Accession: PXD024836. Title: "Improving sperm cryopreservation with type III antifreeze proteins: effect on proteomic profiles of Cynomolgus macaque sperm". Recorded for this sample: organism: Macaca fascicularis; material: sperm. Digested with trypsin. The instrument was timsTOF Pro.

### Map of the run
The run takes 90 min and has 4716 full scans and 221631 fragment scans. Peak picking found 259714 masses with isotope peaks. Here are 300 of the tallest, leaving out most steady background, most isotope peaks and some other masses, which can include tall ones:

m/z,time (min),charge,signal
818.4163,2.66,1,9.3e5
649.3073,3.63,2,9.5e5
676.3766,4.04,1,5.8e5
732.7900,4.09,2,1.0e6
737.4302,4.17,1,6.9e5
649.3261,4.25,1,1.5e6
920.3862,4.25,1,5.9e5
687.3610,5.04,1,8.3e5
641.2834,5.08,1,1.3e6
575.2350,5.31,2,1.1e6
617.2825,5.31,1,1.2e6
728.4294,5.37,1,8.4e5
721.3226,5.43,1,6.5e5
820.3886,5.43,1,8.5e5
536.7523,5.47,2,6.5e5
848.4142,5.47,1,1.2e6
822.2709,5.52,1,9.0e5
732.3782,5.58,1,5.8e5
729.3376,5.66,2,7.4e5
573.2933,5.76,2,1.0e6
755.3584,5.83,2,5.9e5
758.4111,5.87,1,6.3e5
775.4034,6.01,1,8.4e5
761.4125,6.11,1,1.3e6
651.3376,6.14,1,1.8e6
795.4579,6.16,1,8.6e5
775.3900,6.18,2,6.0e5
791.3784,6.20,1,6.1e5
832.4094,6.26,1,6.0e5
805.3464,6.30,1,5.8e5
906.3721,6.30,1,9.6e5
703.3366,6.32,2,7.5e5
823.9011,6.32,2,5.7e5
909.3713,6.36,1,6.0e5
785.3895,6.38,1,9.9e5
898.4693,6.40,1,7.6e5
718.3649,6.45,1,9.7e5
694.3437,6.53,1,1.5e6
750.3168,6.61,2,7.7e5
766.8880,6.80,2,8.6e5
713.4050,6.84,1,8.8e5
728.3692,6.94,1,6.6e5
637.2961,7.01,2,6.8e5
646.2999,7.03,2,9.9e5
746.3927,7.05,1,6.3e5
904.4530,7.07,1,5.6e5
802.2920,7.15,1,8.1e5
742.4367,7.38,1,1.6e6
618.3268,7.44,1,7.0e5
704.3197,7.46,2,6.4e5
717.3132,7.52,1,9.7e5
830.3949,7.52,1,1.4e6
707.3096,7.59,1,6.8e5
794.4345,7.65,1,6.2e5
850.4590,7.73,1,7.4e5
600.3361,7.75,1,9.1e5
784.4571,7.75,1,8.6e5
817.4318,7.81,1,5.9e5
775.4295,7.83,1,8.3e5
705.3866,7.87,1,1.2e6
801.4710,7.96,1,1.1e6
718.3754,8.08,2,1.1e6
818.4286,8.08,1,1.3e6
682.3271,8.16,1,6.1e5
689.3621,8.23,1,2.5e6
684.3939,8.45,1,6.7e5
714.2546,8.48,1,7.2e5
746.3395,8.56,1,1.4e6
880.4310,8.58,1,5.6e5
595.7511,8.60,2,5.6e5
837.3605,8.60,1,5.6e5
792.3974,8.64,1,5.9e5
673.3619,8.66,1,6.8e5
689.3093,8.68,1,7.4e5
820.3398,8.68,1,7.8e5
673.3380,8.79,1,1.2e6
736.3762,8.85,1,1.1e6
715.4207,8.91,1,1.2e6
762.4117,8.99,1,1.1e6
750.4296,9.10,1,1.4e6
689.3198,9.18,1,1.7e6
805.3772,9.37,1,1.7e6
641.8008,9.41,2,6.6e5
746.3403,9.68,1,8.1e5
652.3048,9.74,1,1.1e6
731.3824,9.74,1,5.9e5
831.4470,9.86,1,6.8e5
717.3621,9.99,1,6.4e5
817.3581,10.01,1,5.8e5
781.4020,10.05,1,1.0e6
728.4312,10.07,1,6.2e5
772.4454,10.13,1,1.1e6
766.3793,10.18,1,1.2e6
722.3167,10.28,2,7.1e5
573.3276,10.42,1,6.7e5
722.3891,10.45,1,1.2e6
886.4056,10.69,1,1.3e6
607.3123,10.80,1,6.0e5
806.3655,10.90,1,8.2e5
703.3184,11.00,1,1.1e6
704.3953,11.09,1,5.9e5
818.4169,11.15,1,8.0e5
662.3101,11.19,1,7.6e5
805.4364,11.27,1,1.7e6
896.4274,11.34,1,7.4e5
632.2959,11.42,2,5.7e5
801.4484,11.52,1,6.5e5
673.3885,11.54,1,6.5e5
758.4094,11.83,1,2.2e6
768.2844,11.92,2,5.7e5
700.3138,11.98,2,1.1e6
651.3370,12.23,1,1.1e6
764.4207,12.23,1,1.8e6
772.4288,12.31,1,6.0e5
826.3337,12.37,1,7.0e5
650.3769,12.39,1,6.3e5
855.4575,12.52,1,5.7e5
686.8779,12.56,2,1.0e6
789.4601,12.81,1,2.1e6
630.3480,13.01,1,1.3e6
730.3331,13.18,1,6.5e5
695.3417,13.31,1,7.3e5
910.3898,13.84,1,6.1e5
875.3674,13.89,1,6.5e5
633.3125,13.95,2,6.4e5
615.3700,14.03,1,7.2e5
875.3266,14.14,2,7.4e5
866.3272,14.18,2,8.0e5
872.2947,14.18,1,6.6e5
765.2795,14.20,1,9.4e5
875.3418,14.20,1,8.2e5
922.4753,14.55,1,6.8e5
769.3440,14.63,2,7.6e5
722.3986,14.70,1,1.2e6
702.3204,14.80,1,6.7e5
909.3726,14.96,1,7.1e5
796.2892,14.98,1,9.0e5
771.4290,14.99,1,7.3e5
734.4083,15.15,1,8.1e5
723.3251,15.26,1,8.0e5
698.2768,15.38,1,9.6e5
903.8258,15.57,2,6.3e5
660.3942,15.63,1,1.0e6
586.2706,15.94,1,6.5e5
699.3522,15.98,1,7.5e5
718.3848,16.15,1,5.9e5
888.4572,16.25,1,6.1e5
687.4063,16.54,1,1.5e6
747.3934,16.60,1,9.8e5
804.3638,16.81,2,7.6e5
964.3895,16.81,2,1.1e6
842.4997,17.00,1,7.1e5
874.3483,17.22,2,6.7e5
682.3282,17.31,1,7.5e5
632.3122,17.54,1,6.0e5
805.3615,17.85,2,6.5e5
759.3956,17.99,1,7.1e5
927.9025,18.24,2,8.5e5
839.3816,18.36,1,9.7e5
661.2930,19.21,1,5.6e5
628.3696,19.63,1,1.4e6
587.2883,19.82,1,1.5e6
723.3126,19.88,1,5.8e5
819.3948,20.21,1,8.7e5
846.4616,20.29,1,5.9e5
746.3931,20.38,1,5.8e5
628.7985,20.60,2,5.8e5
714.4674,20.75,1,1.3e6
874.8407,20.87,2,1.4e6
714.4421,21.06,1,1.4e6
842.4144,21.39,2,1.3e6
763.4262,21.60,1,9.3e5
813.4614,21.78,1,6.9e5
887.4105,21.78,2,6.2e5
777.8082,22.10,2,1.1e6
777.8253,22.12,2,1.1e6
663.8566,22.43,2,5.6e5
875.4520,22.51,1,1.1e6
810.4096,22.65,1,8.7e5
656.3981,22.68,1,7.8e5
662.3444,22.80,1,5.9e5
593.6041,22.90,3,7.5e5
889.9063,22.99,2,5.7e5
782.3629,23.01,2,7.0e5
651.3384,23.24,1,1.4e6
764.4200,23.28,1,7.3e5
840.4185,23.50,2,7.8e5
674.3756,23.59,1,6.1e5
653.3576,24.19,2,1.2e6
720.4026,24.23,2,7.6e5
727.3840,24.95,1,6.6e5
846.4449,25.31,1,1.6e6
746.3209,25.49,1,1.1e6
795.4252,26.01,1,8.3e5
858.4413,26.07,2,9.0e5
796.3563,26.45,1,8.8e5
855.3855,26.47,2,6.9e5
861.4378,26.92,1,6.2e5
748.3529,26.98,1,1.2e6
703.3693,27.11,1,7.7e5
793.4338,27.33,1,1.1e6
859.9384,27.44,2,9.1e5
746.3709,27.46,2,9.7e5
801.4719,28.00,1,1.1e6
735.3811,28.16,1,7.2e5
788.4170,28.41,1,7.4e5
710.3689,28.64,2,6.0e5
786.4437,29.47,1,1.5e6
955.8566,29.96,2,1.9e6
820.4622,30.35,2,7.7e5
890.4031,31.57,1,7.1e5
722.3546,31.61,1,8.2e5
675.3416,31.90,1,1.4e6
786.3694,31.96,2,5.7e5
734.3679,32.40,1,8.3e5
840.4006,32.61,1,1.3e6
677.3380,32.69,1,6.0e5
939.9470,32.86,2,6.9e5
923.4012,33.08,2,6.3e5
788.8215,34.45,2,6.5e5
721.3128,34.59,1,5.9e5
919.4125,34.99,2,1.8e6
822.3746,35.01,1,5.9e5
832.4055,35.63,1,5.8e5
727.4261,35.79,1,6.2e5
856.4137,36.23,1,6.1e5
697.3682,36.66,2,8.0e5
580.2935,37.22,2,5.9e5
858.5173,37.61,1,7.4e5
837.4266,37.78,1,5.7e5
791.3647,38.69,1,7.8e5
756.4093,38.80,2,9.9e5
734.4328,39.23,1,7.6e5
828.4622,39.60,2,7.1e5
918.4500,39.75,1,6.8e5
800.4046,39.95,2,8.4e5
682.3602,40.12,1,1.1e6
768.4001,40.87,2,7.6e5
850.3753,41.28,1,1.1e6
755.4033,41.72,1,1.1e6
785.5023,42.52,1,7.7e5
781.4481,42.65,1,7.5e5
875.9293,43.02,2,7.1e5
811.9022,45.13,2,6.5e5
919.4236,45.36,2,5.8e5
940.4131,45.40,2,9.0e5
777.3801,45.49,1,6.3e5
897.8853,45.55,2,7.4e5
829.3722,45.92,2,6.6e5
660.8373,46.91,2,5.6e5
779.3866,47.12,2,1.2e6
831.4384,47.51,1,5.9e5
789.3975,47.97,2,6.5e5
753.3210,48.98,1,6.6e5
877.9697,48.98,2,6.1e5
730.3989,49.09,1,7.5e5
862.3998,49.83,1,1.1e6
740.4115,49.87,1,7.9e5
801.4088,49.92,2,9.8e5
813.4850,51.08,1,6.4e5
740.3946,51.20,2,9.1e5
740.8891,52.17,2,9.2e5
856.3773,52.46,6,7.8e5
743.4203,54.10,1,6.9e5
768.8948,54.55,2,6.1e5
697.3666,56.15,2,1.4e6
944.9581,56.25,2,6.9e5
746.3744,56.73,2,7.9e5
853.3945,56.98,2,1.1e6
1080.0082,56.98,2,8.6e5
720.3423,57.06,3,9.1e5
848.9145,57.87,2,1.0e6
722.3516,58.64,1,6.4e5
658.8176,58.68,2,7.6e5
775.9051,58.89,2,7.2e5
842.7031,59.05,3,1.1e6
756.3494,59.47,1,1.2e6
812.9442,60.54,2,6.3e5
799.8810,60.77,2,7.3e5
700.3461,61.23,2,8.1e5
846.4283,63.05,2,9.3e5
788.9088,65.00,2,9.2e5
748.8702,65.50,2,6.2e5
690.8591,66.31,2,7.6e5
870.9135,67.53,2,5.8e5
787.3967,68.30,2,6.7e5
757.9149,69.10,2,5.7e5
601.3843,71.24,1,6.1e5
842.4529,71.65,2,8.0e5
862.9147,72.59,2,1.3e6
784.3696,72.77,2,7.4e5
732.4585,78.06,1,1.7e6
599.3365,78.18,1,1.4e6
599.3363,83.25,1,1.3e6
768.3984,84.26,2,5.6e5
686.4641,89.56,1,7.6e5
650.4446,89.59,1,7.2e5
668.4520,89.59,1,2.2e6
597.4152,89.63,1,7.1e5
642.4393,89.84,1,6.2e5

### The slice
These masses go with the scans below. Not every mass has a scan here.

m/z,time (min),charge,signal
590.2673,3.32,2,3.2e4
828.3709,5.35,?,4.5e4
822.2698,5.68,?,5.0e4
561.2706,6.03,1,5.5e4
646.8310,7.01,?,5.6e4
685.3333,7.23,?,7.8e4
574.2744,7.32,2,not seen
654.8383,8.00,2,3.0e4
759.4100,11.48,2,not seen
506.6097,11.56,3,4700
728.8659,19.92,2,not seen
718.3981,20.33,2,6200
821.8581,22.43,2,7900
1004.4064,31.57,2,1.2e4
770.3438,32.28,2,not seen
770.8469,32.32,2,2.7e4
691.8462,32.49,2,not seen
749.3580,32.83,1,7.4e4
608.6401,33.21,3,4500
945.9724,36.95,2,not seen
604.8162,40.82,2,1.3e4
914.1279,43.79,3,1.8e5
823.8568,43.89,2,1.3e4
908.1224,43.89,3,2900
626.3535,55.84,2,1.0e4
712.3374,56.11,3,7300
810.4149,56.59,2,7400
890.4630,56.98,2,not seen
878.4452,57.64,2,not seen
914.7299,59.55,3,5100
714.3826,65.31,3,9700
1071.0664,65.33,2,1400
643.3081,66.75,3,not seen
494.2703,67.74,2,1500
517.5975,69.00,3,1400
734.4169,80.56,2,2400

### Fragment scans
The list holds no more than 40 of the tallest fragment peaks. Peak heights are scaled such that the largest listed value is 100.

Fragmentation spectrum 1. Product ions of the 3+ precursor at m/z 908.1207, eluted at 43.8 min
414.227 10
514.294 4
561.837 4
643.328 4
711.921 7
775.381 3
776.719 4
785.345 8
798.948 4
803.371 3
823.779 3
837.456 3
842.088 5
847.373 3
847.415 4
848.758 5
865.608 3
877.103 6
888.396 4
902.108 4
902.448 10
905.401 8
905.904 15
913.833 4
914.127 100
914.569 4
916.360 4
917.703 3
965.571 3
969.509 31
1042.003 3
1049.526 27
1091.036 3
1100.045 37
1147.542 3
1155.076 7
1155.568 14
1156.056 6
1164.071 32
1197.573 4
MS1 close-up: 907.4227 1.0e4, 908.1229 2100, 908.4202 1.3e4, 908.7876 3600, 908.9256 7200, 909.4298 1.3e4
Peak annotations: y9 at 965.57 | y13²⁺ at 711.92 | y15²⁺ +SS at 798.95 | y18²⁺ +PDE at 969.51 | y19²⁺ +C(cam) at 1049.53 | y20²⁺ +T at 1100.05 | y21²⁺ +Q at 1164.07 | b7 at 785.35 | y20-H2O²⁺ at 1091.04 | y21-H2O²⁺ at 1155.08 | y21-NH3²⁺ at 1155.57 | prec-H2O³⁺ at 902.11 | prec-NH3³⁺ at 902.45
Proposed sequence: IS(-h2o)NVQTC(cam)PDESSSTLRPPTTLPALR (20%); else ISNVQT(-h2o)C(cam)PDESSSTLRPPTTLPALR (15%)

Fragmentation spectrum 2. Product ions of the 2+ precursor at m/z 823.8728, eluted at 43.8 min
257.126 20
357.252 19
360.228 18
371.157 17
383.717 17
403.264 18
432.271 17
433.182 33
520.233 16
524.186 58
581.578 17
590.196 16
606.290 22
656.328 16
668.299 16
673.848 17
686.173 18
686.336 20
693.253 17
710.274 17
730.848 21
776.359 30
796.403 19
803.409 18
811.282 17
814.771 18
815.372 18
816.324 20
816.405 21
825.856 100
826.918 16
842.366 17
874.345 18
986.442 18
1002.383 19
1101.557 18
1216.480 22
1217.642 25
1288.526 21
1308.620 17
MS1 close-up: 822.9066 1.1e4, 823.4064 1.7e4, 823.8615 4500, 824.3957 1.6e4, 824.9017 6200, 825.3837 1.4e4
Peak annotations: y4 at 524.19 | y8 at 1002.38 | y10 +VD at 1216.48 | b3 +LFV at 360.23 | prec-NH3²⁺ at 815.37
Proposed sequence: LFVAVDEYSVGC(cam)C(cam)K (50%)

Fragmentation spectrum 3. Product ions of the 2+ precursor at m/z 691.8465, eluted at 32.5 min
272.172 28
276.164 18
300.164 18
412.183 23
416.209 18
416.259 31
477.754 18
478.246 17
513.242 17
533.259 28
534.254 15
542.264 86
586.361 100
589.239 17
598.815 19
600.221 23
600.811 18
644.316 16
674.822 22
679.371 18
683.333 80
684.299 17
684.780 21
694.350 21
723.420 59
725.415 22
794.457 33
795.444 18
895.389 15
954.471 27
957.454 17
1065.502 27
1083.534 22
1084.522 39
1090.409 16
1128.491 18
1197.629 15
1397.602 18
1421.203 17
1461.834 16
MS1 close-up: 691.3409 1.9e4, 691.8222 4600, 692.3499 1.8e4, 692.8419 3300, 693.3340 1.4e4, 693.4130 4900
Peak annotations: y4 at 416.26 | y6 +GI at 586.36 | y7 +H at 723.42 | y8 +A at 794.46 | y9 +C(cam) at 954.47 | y9²⁺ at 477.75 | y10 +E at 1083.53 | y10²⁺ at 542.26 | y11²⁺ +I at 598.82 | b2 +WI at 300.16 | b4 +EC(cam) at 589.24 | y10-H2O at 1065.50 | y10-H2O²⁺ at 533.26 | a2 at 272.17 | prec-NH3²⁺ at 683.33
Proposed sequence: WIEC(cam)AHGIGAIR (99%)

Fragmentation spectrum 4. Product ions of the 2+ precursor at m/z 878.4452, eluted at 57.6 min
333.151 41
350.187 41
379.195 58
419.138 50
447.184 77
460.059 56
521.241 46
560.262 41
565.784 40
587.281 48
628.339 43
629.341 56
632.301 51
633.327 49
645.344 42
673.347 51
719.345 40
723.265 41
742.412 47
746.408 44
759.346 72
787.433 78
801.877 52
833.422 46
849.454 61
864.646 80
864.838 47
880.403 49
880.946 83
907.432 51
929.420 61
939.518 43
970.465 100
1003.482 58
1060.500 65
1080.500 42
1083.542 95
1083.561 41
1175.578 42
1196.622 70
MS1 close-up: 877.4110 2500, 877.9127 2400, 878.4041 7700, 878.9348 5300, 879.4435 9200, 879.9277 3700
Peak annotations: y8 at 970.47 | y9 +I at 1083.56 | y10 +I at 1196.62 | b4 at 447.18 | b5 +I at 560.26 | b6 +I at 673.35 | y4-NH3 at 521.24
Proposed sequence: PGEYIIIPSTFEPHR (75%)

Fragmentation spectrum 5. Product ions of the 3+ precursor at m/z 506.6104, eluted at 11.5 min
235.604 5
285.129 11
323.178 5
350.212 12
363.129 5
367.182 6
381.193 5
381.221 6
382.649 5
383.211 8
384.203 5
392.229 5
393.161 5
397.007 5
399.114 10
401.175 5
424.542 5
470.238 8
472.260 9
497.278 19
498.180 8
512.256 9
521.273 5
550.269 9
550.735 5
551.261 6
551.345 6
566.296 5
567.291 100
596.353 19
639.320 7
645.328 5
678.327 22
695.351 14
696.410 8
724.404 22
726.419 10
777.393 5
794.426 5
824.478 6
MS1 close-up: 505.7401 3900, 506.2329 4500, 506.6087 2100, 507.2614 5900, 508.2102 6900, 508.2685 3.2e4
Peak annotations: y3 +HAR at 383.21 | y4 +S at 470.24 | y5 +P at 567.29 | y6 +Q at 695.35 | y7 +V at 794.43 | b3 +LVH at 350.21 | b4 +F at 497.28 | b5 +V at 596.35 | b6 +Q at 724.40 | y5-NH3 at 550.27 | y6-NH3 at 678.33 | y7-NH3 at 777.39 | a6 at 696.41 | int HF at 285.13 | int HFVQ at 512.26
Proposed sequence: LVHFVQVQPSHAR (99%)

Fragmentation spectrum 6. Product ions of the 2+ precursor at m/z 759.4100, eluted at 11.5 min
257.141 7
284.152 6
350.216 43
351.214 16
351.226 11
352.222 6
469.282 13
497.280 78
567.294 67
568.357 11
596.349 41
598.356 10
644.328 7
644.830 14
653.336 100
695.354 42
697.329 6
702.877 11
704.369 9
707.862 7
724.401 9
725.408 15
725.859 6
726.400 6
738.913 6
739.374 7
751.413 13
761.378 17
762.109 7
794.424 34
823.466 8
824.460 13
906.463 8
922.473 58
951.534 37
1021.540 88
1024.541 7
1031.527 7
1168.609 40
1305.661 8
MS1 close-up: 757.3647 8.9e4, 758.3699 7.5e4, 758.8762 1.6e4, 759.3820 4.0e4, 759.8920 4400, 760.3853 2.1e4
Same neutral mass as scan 5, in a different charge state and at about the same time. Shared peaks include scan 5's b3, b4, b5, b6, y5, y6 and y7.
Peak annotations: y5 at 567.29 | y6 +Q at 695.35 | y7 +V at 794.42 | y8 +Q at 922.47 | y9 +V at 1021.54 | y10 +F at 1168.61 | y11 +H at 1305.66 | y11²⁺ at 653.34 | y12²⁺ +V at 702.88 | b3 +LVH at 350.22 | b4 +F at 497.28 | b5 +V at 596.35 | b6 +Q at 724.40 | b7 +V at 823.47 | b8 +Q at 951.53 | y11-H2O²⁺ at 644.33 | y11-NH3²⁺ at 644.83 | a5 at 568.36
Proposed sequence: LVHFVQVQPSHAR (99%)

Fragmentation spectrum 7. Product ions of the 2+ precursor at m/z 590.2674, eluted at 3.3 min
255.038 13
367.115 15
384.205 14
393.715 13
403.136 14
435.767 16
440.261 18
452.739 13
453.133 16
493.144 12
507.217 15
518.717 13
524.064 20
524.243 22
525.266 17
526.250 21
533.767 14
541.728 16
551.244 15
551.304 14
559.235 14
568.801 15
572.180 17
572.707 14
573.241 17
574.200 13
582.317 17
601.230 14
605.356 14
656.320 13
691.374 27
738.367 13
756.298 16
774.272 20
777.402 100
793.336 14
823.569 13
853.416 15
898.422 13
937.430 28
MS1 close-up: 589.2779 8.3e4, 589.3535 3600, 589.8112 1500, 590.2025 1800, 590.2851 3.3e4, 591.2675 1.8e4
Peak annotations: nothing assigned
Proposed sequence: none found

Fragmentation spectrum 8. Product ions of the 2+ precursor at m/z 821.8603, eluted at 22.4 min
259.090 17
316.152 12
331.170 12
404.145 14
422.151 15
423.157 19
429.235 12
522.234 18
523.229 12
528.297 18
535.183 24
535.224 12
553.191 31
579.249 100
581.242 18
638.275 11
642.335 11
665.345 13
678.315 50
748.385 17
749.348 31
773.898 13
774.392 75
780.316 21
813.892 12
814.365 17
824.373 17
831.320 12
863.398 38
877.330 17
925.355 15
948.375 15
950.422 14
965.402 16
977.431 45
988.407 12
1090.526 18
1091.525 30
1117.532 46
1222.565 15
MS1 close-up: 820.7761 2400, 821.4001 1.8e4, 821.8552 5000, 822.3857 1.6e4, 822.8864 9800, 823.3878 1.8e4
Peak annotations: y4 at 522.23 | y5 +G at 579.25 | y6 +V at 678.32 | y7 +A at 749.35 | y8 +N at 863.40 | y9 +N at 977.43 | y10 +L at 1090.53 | b2 +EE at 259.09 | b3 +Y at 422.15 | b4 +M at 553.19 | b6 +LN at 780.32 | b8 +NA at 965.40 | b3-H2O at 404.15 | b4-H2O at 535.18 | b7-NH3 at 877.33 | b8-NH3 at 948.38
Proposed sequence: EEYMLNNAVGSC(cam)QK (99%)

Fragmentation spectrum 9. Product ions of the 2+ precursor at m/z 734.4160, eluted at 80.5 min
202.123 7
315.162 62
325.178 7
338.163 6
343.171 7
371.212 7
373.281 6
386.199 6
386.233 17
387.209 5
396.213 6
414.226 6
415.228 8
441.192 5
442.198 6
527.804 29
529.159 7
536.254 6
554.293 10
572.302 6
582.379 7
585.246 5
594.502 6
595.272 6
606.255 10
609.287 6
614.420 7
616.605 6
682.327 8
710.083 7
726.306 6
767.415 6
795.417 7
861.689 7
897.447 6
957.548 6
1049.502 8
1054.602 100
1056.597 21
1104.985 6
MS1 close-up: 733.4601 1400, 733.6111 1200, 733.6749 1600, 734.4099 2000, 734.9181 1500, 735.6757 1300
Peak annotations: y3 +LLK at 373.28 | y5 +LQ at 614.42 | y8 +DDI at 957.55 | y9 +P at 1054.60 | y9²⁺ at 527.80 | b3 +SLN at 315.16 | b4 +V at 414.23 | b4-H2O at 396.21 | b6-NH3 at 609.29 | a4 at 386.23 | int PDDI at 441.19
Proposed sequence: SLNVPDDILQLLK (90%)

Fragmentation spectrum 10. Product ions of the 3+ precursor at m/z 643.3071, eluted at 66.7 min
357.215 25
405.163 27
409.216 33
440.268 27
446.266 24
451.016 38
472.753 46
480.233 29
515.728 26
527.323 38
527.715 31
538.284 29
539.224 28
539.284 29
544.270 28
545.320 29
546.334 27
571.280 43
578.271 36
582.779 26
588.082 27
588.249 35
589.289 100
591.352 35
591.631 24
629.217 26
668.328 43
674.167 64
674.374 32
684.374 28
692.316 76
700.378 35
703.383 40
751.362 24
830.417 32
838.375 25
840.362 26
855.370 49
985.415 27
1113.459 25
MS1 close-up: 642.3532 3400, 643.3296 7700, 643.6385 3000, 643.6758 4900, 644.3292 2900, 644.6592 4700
Peak annotations: y5 at 578.27 | y6 +N at 692.32 | y7 +Y at 855.37 | y9 +EE at 1113.46 | b5 at 589.29 | b5-H2O at 571.28 | b6-H2O at 684.37
Proposed sequence: ALFQEILEEYNESNTK (90%)

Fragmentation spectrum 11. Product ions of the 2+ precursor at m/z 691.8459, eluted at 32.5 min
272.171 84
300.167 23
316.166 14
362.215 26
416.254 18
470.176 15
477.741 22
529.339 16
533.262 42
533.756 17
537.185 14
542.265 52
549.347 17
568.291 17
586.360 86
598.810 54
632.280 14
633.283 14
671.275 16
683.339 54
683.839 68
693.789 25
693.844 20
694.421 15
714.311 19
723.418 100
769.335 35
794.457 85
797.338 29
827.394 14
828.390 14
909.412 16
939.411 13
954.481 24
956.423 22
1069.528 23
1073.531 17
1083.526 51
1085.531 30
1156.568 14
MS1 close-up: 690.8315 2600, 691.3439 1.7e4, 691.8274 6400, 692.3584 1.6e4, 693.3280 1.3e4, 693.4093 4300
Same precursor as scan 3 and at about the same time. Recurring here: scan 3's y4, y6, y7, y8, y9, y10, y10²⁺ and y11²⁺.
Peak annotations: y4 at 416.25 | y5 +I at 529.34 | y6 +G at 586.36 | y7 +H at 723.42 | y7²⁺ at 362.22 | y8 +A at 794.46 | y9 +C(cam) at 954.48 | y9²⁺ at 477.74 | y10 +E at 1083.53 | y10²⁺ at 542.27 | y11²⁺ +I at 598.81 | b2 +WI at 300.17 | b6 at 797.34 | y10-H2O²⁺ at 533.26 | y10-NH3²⁺ at 533.76 | a2 at 272.17 | a6 at 769.34 | prec-NH3²⁺ at 683.34 | prec-NH3²⁺+i at 683.84
Proposed sequence: WIEC(cam)AHGIGAIR (99%)

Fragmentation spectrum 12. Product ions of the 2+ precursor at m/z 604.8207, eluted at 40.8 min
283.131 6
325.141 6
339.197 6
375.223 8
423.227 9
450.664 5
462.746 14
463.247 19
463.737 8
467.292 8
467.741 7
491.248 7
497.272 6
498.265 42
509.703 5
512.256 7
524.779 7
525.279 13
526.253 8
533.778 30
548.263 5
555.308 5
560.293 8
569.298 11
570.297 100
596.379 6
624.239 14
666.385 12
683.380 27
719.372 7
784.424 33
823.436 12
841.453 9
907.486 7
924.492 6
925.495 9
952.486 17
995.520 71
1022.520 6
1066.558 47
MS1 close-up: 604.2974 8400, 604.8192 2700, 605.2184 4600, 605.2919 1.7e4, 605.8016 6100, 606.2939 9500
Peak annotations: y3 +TFR at 423.23 | y4 +F at 570.30 | y5 +I at 683.38 | y6 +T at 784.42 | y7 +G at 841.45 | y8 +T(-h2o) at 924.49 | y8²⁺ at 462.75 | y9 +A at 995.52 | y9²⁺ at 498.27 | y10 +A at 1066.56 | y10²⁺ at 533.78 | y11²⁺ +A at 569.30 | b7 at 526.25 | y7-H2O at 823.44 | y10-H2O²⁺ at 524.78 | y10-NH3²⁺ at 525.28 | y11-H2O²⁺ at 560.29 | int TIFT at 463.25
Proposed sequence: AAAAT(-h2o)GTIFTFR (90%)

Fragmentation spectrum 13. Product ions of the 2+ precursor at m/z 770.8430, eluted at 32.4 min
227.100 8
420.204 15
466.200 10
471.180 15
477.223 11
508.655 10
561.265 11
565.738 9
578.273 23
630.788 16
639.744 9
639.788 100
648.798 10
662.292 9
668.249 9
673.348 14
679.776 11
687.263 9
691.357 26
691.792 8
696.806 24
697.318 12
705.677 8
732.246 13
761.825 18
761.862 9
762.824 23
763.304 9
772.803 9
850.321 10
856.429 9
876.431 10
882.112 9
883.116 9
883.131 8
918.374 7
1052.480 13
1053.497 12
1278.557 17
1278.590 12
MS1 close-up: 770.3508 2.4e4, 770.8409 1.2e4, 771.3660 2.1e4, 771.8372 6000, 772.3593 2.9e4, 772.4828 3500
Peak annotations: y4 at 420.20 | y5 +G at 477.22 | y6 +T at 578.27 | y7 +L at 691.36 | y12²⁺ at 648.80 | y13²⁺ +N(-nh3) at 697.32 | b4 at 471.18 | b6 +TD at 687.26 | b7 +Y at 850.32 | y7-H2O at 673.35 | y10-H2O at 1052.48 | y12-H2O at 1278.59 | y12-H2O²⁺ at 639.79 | prec-H2O²⁺ at 761.83 | int PE at 227.10
Proposed sequence: FN(-nh3)PETDYLTGTDGK (40%)

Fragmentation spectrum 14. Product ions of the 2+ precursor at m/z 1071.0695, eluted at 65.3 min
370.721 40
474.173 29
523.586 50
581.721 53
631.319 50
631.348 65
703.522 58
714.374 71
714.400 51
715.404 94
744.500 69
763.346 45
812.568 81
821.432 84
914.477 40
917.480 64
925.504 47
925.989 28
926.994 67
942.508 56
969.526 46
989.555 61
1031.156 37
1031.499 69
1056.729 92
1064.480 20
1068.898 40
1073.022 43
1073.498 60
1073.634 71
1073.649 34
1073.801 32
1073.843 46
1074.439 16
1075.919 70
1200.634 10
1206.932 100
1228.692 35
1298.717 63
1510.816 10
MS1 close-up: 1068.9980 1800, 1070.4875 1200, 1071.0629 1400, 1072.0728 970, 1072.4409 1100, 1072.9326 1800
Peak annotations: y6 at 714.40 | y8 +AE at 914.48 | y13 at 1510.82 | y16²⁺ +PLE at 925.50 | y17²⁺ +K at 989.56 | b5 at 631.35 | b11 at 1298.72 | b12²⁺ +E at 714.37
Proposed sequence: YKPLEPTLWVAEPIDELK (90%)

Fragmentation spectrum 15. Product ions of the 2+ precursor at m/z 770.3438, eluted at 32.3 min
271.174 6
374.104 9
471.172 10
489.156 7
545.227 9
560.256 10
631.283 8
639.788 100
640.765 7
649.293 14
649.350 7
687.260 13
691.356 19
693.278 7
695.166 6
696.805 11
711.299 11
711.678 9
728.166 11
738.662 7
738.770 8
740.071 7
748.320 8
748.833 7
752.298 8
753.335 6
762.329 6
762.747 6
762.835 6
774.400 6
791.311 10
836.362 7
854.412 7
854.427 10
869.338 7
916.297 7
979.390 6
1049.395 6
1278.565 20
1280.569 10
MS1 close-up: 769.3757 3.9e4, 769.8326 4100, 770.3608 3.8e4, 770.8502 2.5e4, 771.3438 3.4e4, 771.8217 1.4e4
Peak annotations: y7 at 691.36 | y8 +Y at 854.43 | y12 at 1278.57 | y12²⁺ at 639.79 | y13²⁺ +N at 696.81 | y6-H2O at 560.26 | y12-NH3²⁺ at 631.28
Proposed sequence: FNPET(-h2o)DYLTGTDGK (15%); else FNPETD(-h2o)YLTGTDGK (10%); else FNPE(-h2o)TDYLTGTDGK (10%)

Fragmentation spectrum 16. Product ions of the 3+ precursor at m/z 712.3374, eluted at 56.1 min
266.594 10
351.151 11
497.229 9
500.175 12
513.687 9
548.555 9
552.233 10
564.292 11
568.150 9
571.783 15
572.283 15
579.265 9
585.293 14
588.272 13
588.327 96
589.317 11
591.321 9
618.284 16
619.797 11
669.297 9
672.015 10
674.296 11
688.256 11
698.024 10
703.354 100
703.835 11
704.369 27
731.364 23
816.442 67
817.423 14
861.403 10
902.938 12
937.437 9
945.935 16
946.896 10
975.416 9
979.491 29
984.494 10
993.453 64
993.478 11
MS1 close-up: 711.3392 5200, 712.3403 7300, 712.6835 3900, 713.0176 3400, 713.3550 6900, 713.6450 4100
Peak annotations: y5 at 588.33 | y6 +D at 703.35 | y7 +I at 816.44 | y8 +Y at 979.49 | y9²⁺ +Y at 571.78 | y16²⁺ at 945.94 | b6 at 618.28 | b7 +I at 731.36 | b9 +FD at 993.45 | y16-NH3²⁺ at 937.44 | b8-NH3 at 861.40 | y9²⁺+i at 572.28
Proposed sequence: FPSQGTIFDYYIDPDTKK (90%)

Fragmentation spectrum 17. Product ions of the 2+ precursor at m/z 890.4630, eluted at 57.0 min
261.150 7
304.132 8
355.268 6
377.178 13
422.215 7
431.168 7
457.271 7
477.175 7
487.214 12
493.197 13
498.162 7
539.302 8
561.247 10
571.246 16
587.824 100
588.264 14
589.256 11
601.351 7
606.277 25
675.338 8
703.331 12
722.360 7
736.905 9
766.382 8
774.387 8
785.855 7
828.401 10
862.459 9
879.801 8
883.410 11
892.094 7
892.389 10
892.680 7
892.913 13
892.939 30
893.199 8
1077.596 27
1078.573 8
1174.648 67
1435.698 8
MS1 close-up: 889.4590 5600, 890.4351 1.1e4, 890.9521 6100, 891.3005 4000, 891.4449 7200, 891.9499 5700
Peak annotations: y5 at 601.35 | y9 at 1077.60 | y9²⁺ at 539.30 | y10 +P at 1174.65 | y10²⁺ at 587.82 | y13²⁺ +NAL at 736.91 | b5 at 493.20 | b6 +L at 606.28 | b7 +P at 703.33 | b6-H2O at 588.26 | b6-NH3 at 589.26 | a7 at 675.34
Proposed sequence: GSYNALPPLHEALLER (90%)

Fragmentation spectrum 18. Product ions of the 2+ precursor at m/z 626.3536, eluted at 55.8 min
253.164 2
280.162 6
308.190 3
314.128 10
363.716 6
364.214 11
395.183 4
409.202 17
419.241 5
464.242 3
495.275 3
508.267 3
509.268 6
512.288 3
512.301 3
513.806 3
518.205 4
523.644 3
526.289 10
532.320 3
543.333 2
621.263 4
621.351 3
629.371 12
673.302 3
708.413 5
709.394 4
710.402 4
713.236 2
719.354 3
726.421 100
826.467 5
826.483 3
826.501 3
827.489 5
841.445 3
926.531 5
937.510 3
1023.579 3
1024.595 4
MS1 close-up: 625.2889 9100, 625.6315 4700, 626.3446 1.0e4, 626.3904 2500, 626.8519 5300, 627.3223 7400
Peak annotations: y3 +PFR at 419.24 | y4 +L at 532.32 | y5 +P at 629.37 | y6 +P at 726.42 | y6²⁺ at 363.72 | y8 +TV at 926.53 | y9 +P at 1023.58 | y9²⁺ at 512.30 | b5 at 526.29 | y6-NH3 at 709.39 | b4-H2O at 409.20 | b5-H2O at 508.27
Proposed sequence: LDPTVPPLPFR (99%)

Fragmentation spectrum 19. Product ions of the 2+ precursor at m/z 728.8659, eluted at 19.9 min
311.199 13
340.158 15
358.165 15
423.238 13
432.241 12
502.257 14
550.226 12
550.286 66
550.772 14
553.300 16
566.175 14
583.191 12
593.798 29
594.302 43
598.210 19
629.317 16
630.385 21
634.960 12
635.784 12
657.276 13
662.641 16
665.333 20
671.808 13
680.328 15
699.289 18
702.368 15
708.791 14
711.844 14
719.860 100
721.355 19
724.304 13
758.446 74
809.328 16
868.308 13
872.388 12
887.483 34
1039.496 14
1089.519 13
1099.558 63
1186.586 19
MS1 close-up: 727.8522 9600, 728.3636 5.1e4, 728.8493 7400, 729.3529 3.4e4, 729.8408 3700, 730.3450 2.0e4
Peak annotations: y6 at 630.39 | y8 +GA at 758.45 | y9 +E at 887.48 | y11 +PD at 1099.56 | y11²⁺ at 550.29 | y12 +S at 1186.59 | y12²⁺ at 593.80 | y13²⁺ +A at 629.32 | b4 at 358.17 | b7 +PDE at 699.29 | b11 at 1039.50 | b4-H2O at 340.16 | b9-H2O at 809.33 | prec-H2O²⁺ at 719.86 | y12²⁺+i at 594.30
Proposed sequence: QAASPDEGALVTAAR (99%)

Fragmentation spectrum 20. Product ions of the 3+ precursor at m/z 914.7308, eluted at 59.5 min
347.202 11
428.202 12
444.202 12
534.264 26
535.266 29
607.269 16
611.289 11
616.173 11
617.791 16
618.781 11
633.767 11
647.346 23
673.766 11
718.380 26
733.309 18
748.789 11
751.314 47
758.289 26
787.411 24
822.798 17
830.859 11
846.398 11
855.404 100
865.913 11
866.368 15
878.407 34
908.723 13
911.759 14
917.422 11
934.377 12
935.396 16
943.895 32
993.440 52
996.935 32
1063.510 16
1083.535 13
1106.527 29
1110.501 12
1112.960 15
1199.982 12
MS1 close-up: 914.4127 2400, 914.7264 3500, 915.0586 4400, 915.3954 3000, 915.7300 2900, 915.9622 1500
Peak annotations: y4 at 534.26 | y5 +L at 647.35 | y6 +A at 718.38 | y7 +C(cam) at 878.41 | y8 +D at 993.44 | y9 +L at 1106.53 | y10²⁺ +Q at 617.79 | b5 at 444.20 | b6 +Y at 607.27 | b8 +GS at 751.31 | b10 +PS at 935.40 | b8-H2O at 733.31 | prec-H2O³⁺ at 908.72
Proposed sequence: VGTADYGSPSDQSDQQLDC(cam)ALDLMR (90%)

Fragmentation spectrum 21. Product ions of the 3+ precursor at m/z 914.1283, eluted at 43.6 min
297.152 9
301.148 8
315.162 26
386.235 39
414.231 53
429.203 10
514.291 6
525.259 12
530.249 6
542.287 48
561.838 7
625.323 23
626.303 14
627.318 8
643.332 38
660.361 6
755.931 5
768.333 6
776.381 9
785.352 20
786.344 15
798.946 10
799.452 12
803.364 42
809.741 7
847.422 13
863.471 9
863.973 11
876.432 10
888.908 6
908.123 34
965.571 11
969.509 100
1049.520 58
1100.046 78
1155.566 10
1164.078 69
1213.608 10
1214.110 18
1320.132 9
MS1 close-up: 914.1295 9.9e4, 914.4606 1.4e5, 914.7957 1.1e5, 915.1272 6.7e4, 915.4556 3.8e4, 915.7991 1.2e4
Peak annotations: y7²⁺ at 386.24 | y9 +PP at 965.57 | y15²⁺ at 798.95 | y16²⁺ +E at 863.47 | y18²⁺ +PD at 969.51 | y19²⁺ +C(cam) at 1049.52 | y20²⁺ +T at 1100.05 | y21²⁺ +Q at 1164.08 | y22²⁺ +V at 1213.61 | y23³⁺ +N at 847.42 | y24³⁺ +S at 876.43 | b3 +ISN at 315.16 | b4 +V at 414.23 | b5 +Q at 542.29 | b6 +T at 643.33 | b7 +C(cam) at 803.36 | y21-NH3²⁺ at 1155.57 | b3-H2O at 297.15 | b5-NH3 at 525.26 | b6-H2O at 625.32 | b6-NH3 at 626.30 | b7-H2O at 785.35 | b7-NH3 at 786.34 | a5 at 514.29 | prec-H2O³⁺ at 908.12 | int SNV at 301.15 | int SNVQ at 429.20 | y15²⁺+i at 799.45 | y16²⁺+i at 863.97 | y22²⁺+i at 1214.11
Proposed sequence: ISNVQTC(cam)PDESSSTLRPPTTLPALR (90%)

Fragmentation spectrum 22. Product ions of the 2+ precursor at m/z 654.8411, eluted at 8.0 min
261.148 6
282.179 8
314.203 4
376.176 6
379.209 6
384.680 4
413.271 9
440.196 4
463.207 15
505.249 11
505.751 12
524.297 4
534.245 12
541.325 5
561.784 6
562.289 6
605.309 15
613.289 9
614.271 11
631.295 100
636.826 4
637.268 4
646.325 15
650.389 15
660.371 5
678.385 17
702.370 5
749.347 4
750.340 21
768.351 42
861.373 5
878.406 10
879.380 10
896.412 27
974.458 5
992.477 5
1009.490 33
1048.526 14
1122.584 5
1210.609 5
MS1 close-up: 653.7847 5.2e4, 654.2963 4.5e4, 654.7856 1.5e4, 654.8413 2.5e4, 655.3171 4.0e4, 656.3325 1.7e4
Peak annotations: y2 +NK at 261.15 | y3 +N(deam) at 376.18 | y4 +S at 463.21 | y5 +A at 534.25 | y6 +P at 631.30 | y7 +H at 768.35 | y7²⁺ at 384.68 | y8 +Q at 896.41 | y9 +L at 1009.49 | y9²⁺ at 505.25 | y10 +I at 1122.58 | y10²⁺ at 561.78 | y11²⁺ +S at 605.31 | b4 at 413.27 | b5 +Q at 541.33 | b6 +H at 678.39 | b10 at 1048.53 | y6-H2O at 613.29 | y6-NH3 at 614.27 | y7-H2O at 750.34 | y8-H2O at 878.41 | y8-NH3 at 879.38 | y8-NH3²⁺ at 440.20 | y9-NH3 at 992.48 | b3-H2O at 282.18 | b5-NH3 at 524.30 | b6-H2O at 660.37 | a6 at 650.39 | prec-NH3²⁺ at 646.33 | int SIL at 314.20 | y9²⁺+i at 505.75 | y10²⁺+i at 562.29
Proposed sequence: VSILQHPASN(deam)NK (98%)

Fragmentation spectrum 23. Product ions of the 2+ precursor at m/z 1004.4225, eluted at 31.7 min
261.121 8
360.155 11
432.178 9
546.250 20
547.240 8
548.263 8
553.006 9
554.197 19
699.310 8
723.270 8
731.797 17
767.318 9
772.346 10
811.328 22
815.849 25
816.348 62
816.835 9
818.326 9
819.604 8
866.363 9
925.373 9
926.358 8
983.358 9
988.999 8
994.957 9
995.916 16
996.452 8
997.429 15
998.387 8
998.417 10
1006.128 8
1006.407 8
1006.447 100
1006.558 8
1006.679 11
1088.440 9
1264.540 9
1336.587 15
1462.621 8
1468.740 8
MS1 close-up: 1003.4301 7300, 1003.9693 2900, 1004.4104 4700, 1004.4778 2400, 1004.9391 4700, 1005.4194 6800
Peak annotations: y4 at 554.20 | y7 +ASV at 811.33 | y8 +N at 925.37 | y9 +Y at 1088.44 | y12²⁺ +PNY at 731.80 | y13²⁺ +A at 767.32 | y14²⁺ +P at 815.85 | y15²⁺ +T at 866.36 | b5 at 546.25 | y6-NH3 at 723.27 | b3-H2O at 360.16 | prec-NH3²⁺ at 995.92
Proposed sequence: FETPAPNYYNASVSC(cam)C(cam)K (99%)

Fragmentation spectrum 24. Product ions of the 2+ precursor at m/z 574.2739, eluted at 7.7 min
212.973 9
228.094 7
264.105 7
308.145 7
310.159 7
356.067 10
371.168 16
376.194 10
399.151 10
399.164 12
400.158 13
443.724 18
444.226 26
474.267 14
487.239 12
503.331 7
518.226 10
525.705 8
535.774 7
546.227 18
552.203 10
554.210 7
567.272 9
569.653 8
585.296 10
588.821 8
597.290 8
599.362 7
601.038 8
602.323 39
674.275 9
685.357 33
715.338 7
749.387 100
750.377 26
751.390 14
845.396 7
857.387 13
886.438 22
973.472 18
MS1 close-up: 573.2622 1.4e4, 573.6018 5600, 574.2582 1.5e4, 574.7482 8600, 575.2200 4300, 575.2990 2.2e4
Peak annotations: y4 at 474.27 | y5 +Q at 602.32 | y6 +F at 749.39 | y7 +H at 886.44 | y7²⁺ at 443.72 | y8 +S at 973.47 | y8²⁺ at 487.24 | b4 at 399.16 | b5 +F at 546.23 | b6 +Q at 674.28 | y5-NH3 at 585.30
Proposed sequence: SSSHFQVAER (99%)

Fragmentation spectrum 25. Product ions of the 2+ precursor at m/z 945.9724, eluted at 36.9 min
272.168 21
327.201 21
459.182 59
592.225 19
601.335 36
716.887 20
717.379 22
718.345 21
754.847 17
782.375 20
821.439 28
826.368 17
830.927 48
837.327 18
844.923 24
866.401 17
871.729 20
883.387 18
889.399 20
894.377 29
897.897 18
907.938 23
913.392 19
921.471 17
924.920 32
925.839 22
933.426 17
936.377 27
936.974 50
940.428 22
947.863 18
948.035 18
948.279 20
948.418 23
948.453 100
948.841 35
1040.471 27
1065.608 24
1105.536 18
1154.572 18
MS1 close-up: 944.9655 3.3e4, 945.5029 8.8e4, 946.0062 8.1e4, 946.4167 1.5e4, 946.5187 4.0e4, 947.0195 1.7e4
Peak annotations: nothing assigned
Proposed sequence: not identified

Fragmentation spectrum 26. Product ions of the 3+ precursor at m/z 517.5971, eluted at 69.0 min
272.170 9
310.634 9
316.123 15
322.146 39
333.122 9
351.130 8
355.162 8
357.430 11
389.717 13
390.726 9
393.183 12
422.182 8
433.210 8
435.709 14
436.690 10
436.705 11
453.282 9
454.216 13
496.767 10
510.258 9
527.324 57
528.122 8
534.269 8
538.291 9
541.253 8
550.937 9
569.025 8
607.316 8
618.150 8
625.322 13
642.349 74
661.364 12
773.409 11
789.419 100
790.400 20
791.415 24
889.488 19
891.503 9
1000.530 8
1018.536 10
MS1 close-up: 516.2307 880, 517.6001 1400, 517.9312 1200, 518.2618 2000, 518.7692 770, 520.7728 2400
Peak annotations: y5 at 527.32 | y6 +D at 642.35 | y7 +F at 789.42 | b4 at 534.27 | y4-NH3 at 453.28 | y6-NH3 at 625.32 | int DGT(-h2o)V at 355.16
Proposed sequence: IAYWEVFDGT(-h2o)VIR (35%)

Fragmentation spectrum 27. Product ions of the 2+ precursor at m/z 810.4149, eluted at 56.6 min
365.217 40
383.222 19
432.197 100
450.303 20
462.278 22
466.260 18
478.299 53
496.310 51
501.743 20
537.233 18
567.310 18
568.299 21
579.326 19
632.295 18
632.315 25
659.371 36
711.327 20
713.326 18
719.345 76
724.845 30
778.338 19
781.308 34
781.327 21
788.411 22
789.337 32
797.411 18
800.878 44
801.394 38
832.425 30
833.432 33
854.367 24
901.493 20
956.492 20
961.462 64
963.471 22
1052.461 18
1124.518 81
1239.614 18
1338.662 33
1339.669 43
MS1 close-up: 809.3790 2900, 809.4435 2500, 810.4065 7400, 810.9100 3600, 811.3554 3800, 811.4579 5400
Peak annotations: y3 +PC(cam)R at 432.20 | y5 +SI at 632.32 | y6 +S at 719.35 | y7 +L at 832.43 | y8 +E at 961.46 | y9 +Y at 1124.52 | y11 +TI at 1338.66 | b4 at 383.22 | b5 +I at 496.31 | b6 +Y at 659.37 | b7 +E at 788.41 | b8 +L at 901.49 | b4-H2O at 365.22 | b5-H2O at 478.30 | y11+i at 1339.67
Proposed sequence: PAITIYELSSIPC(cam)R (99%)

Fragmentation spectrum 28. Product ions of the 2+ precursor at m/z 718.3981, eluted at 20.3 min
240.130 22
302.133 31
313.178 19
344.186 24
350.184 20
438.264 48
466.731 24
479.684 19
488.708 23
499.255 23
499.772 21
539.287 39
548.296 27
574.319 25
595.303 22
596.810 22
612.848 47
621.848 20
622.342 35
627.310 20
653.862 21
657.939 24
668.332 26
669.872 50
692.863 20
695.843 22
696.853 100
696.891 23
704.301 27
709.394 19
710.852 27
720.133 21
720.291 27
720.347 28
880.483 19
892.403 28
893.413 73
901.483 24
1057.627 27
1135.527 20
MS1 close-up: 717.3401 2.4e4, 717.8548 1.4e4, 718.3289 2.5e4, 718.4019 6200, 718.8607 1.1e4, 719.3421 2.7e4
Peak annotations: y4 at 438.26 | y10 at 1057.63 | y13²⁺ +PSP at 669.87 | b10²⁺ at 499.77 | b11²⁺ +P at 548.30 | b12²⁺ +P at 596.81 | y12-NH3²⁺ at 612.85 | b9-NH3 at 880.48 | b11-H2O²⁺ at 539.29 | prec-H2O²⁺ at 709.39
Proposed sequence: PPSPPPRPATPPPK (25%)

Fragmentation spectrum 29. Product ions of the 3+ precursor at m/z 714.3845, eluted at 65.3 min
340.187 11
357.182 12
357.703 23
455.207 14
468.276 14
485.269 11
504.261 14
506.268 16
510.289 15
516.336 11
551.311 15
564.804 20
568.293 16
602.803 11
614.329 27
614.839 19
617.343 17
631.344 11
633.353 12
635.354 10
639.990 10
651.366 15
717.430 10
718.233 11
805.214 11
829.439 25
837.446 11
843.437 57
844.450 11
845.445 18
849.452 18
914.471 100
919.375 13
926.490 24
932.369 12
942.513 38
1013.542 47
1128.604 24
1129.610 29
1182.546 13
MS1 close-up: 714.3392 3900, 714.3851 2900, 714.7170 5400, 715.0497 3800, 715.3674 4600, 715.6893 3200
Peak annotations: y4 at 504.26 | y5 +I at 617.34 | y6²⁺ +P at 357.70 | y7 +E at 843.44 | y8 +A at 914.47 | y9 +V at 1013.54 | b5 at 631.34 | b7 +PT at 829.44 | b8 +L at 942.51 | b9 +W at 1128.60 | b9²⁺ at 564.80 | b10²⁺ +V at 614.33 | b4-NH3 at 485.27 | int EPID at 455.21 | int KPLE at 468.28 | int PIDEL at 568.29 | int PLEPTL at 651.37 | b9+i at 1129.61
Proposed sequence: YKPLEPTLWVAEPIDELK (99%)

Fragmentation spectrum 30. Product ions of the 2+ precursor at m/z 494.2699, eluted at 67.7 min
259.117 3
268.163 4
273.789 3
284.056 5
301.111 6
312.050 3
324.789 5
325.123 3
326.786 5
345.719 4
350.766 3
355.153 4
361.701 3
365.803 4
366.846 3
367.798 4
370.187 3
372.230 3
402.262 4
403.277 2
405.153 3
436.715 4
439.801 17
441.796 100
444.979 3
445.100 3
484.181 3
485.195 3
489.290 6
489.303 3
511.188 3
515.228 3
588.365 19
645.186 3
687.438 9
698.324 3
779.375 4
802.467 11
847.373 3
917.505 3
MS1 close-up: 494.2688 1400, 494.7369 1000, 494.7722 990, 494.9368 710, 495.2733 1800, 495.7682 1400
Peak annotations: y5 at 489.30 | y6 +V at 588.37 | y7 +V at 687.44 | y8 +D at 802.47 | b3 +AND at 301.11
Proposed sequence: ANDVVSLAAK (80%)

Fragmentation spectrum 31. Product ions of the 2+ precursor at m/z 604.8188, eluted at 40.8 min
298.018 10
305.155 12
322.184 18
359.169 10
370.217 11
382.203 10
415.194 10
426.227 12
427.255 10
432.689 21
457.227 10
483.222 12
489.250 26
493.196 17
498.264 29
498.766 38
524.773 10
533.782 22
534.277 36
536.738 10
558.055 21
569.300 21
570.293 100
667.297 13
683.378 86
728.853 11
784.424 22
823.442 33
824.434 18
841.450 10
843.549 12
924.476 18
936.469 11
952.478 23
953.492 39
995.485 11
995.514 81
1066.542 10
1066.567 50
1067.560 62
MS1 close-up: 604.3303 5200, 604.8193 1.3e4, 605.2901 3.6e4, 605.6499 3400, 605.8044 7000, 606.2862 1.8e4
Peak annotations: nothing assigned
Proposed sequence: no peptide assigned

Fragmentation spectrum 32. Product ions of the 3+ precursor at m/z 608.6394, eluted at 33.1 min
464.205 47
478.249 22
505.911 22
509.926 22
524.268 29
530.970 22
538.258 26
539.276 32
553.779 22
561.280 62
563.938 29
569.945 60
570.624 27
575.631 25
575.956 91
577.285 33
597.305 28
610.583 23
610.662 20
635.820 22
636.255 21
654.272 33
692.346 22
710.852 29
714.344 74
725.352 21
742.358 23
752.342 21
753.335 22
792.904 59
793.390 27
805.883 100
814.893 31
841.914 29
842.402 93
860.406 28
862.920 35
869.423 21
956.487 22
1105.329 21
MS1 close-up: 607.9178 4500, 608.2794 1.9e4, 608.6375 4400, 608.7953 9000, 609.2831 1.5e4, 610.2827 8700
Peak annotations: y4 at 464.21 | y5 +L at 577.29 | y6 +H at 714.34 | y7 +Q at 842.40 | y8²⁺ +L at 478.25 | y11²⁺ +TDV at 635.82 | y15²⁺ at 862.92 | b8 at 869.42 | y14-NH3²⁺ at 805.88 | b7-H2O at 752.34 | b7-NH3 at 753.34
Proposed sequence: VPGK(carb)ETDVLQHLSDSR (30%)

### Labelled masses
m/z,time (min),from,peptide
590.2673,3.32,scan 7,unlabelled
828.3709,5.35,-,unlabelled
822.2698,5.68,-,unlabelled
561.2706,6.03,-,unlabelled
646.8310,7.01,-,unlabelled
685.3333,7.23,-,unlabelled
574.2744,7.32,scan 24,SSSHFQVAER
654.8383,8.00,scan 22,VSILQHPASN(deam)NK
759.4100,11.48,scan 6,LVHFVQVQPSHAR
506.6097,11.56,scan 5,LVHFVQVQPSHAR
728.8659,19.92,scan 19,QAASPDEGALVTAAR
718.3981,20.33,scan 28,PPSPPPRPATPPPK (only a guess)
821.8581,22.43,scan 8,EEYMLNNAVGSC(cam)QK
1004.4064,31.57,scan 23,FETPAPNYYNASVSC(cam)C(cam)K
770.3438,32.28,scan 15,FNPET(-h2o)DYLTGTDGK (only a guess)
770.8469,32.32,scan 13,FN(-nh3)PETDYLTGTDGK (only a guess)
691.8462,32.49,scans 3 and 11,WIEC(cam)AHGIGAIR
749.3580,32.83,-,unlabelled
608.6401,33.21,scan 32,VPGK(carb)ETDVLQHLSDSR (only a guess)
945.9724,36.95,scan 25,unlabelled
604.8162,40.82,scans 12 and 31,AAAAT(-h2o)GTIFTFR
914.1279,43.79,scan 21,ISNVQTC(cam)PDESSSTLRPPTTLPALR
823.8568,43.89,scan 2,LFVAVDEYSVGC(cam)C(cam)K (uncertain)
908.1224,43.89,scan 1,IS(-h2o)NVQTC(cam)PDESSSTLRPPTTLPALR (only a guess)
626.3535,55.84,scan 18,LDPTVPPLPFR
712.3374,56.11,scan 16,FPSQGTIFDYYIDPDTKK
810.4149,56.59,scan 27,PAITIYELSSIPC(cam)R
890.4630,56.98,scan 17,GSYNALPPLHEALLER
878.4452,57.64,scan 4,PGEYIIIPSTFEPHR (uncertain)
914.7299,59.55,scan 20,VGTADYGSPSDQSDQQLDC(cam)ALDLMR
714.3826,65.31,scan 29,YKPLEPTLWVAEPIDELK
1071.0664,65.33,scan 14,YKPLEPTLWVAEPIDELK
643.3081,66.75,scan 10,ALFQEILEEYNESNTK
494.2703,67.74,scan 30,ANDVVSLAAK (uncertain)
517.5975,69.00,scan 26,IAYWEVFDGT(-h2o)VIR (only a guess)
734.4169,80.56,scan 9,SLNVPDDILQLLK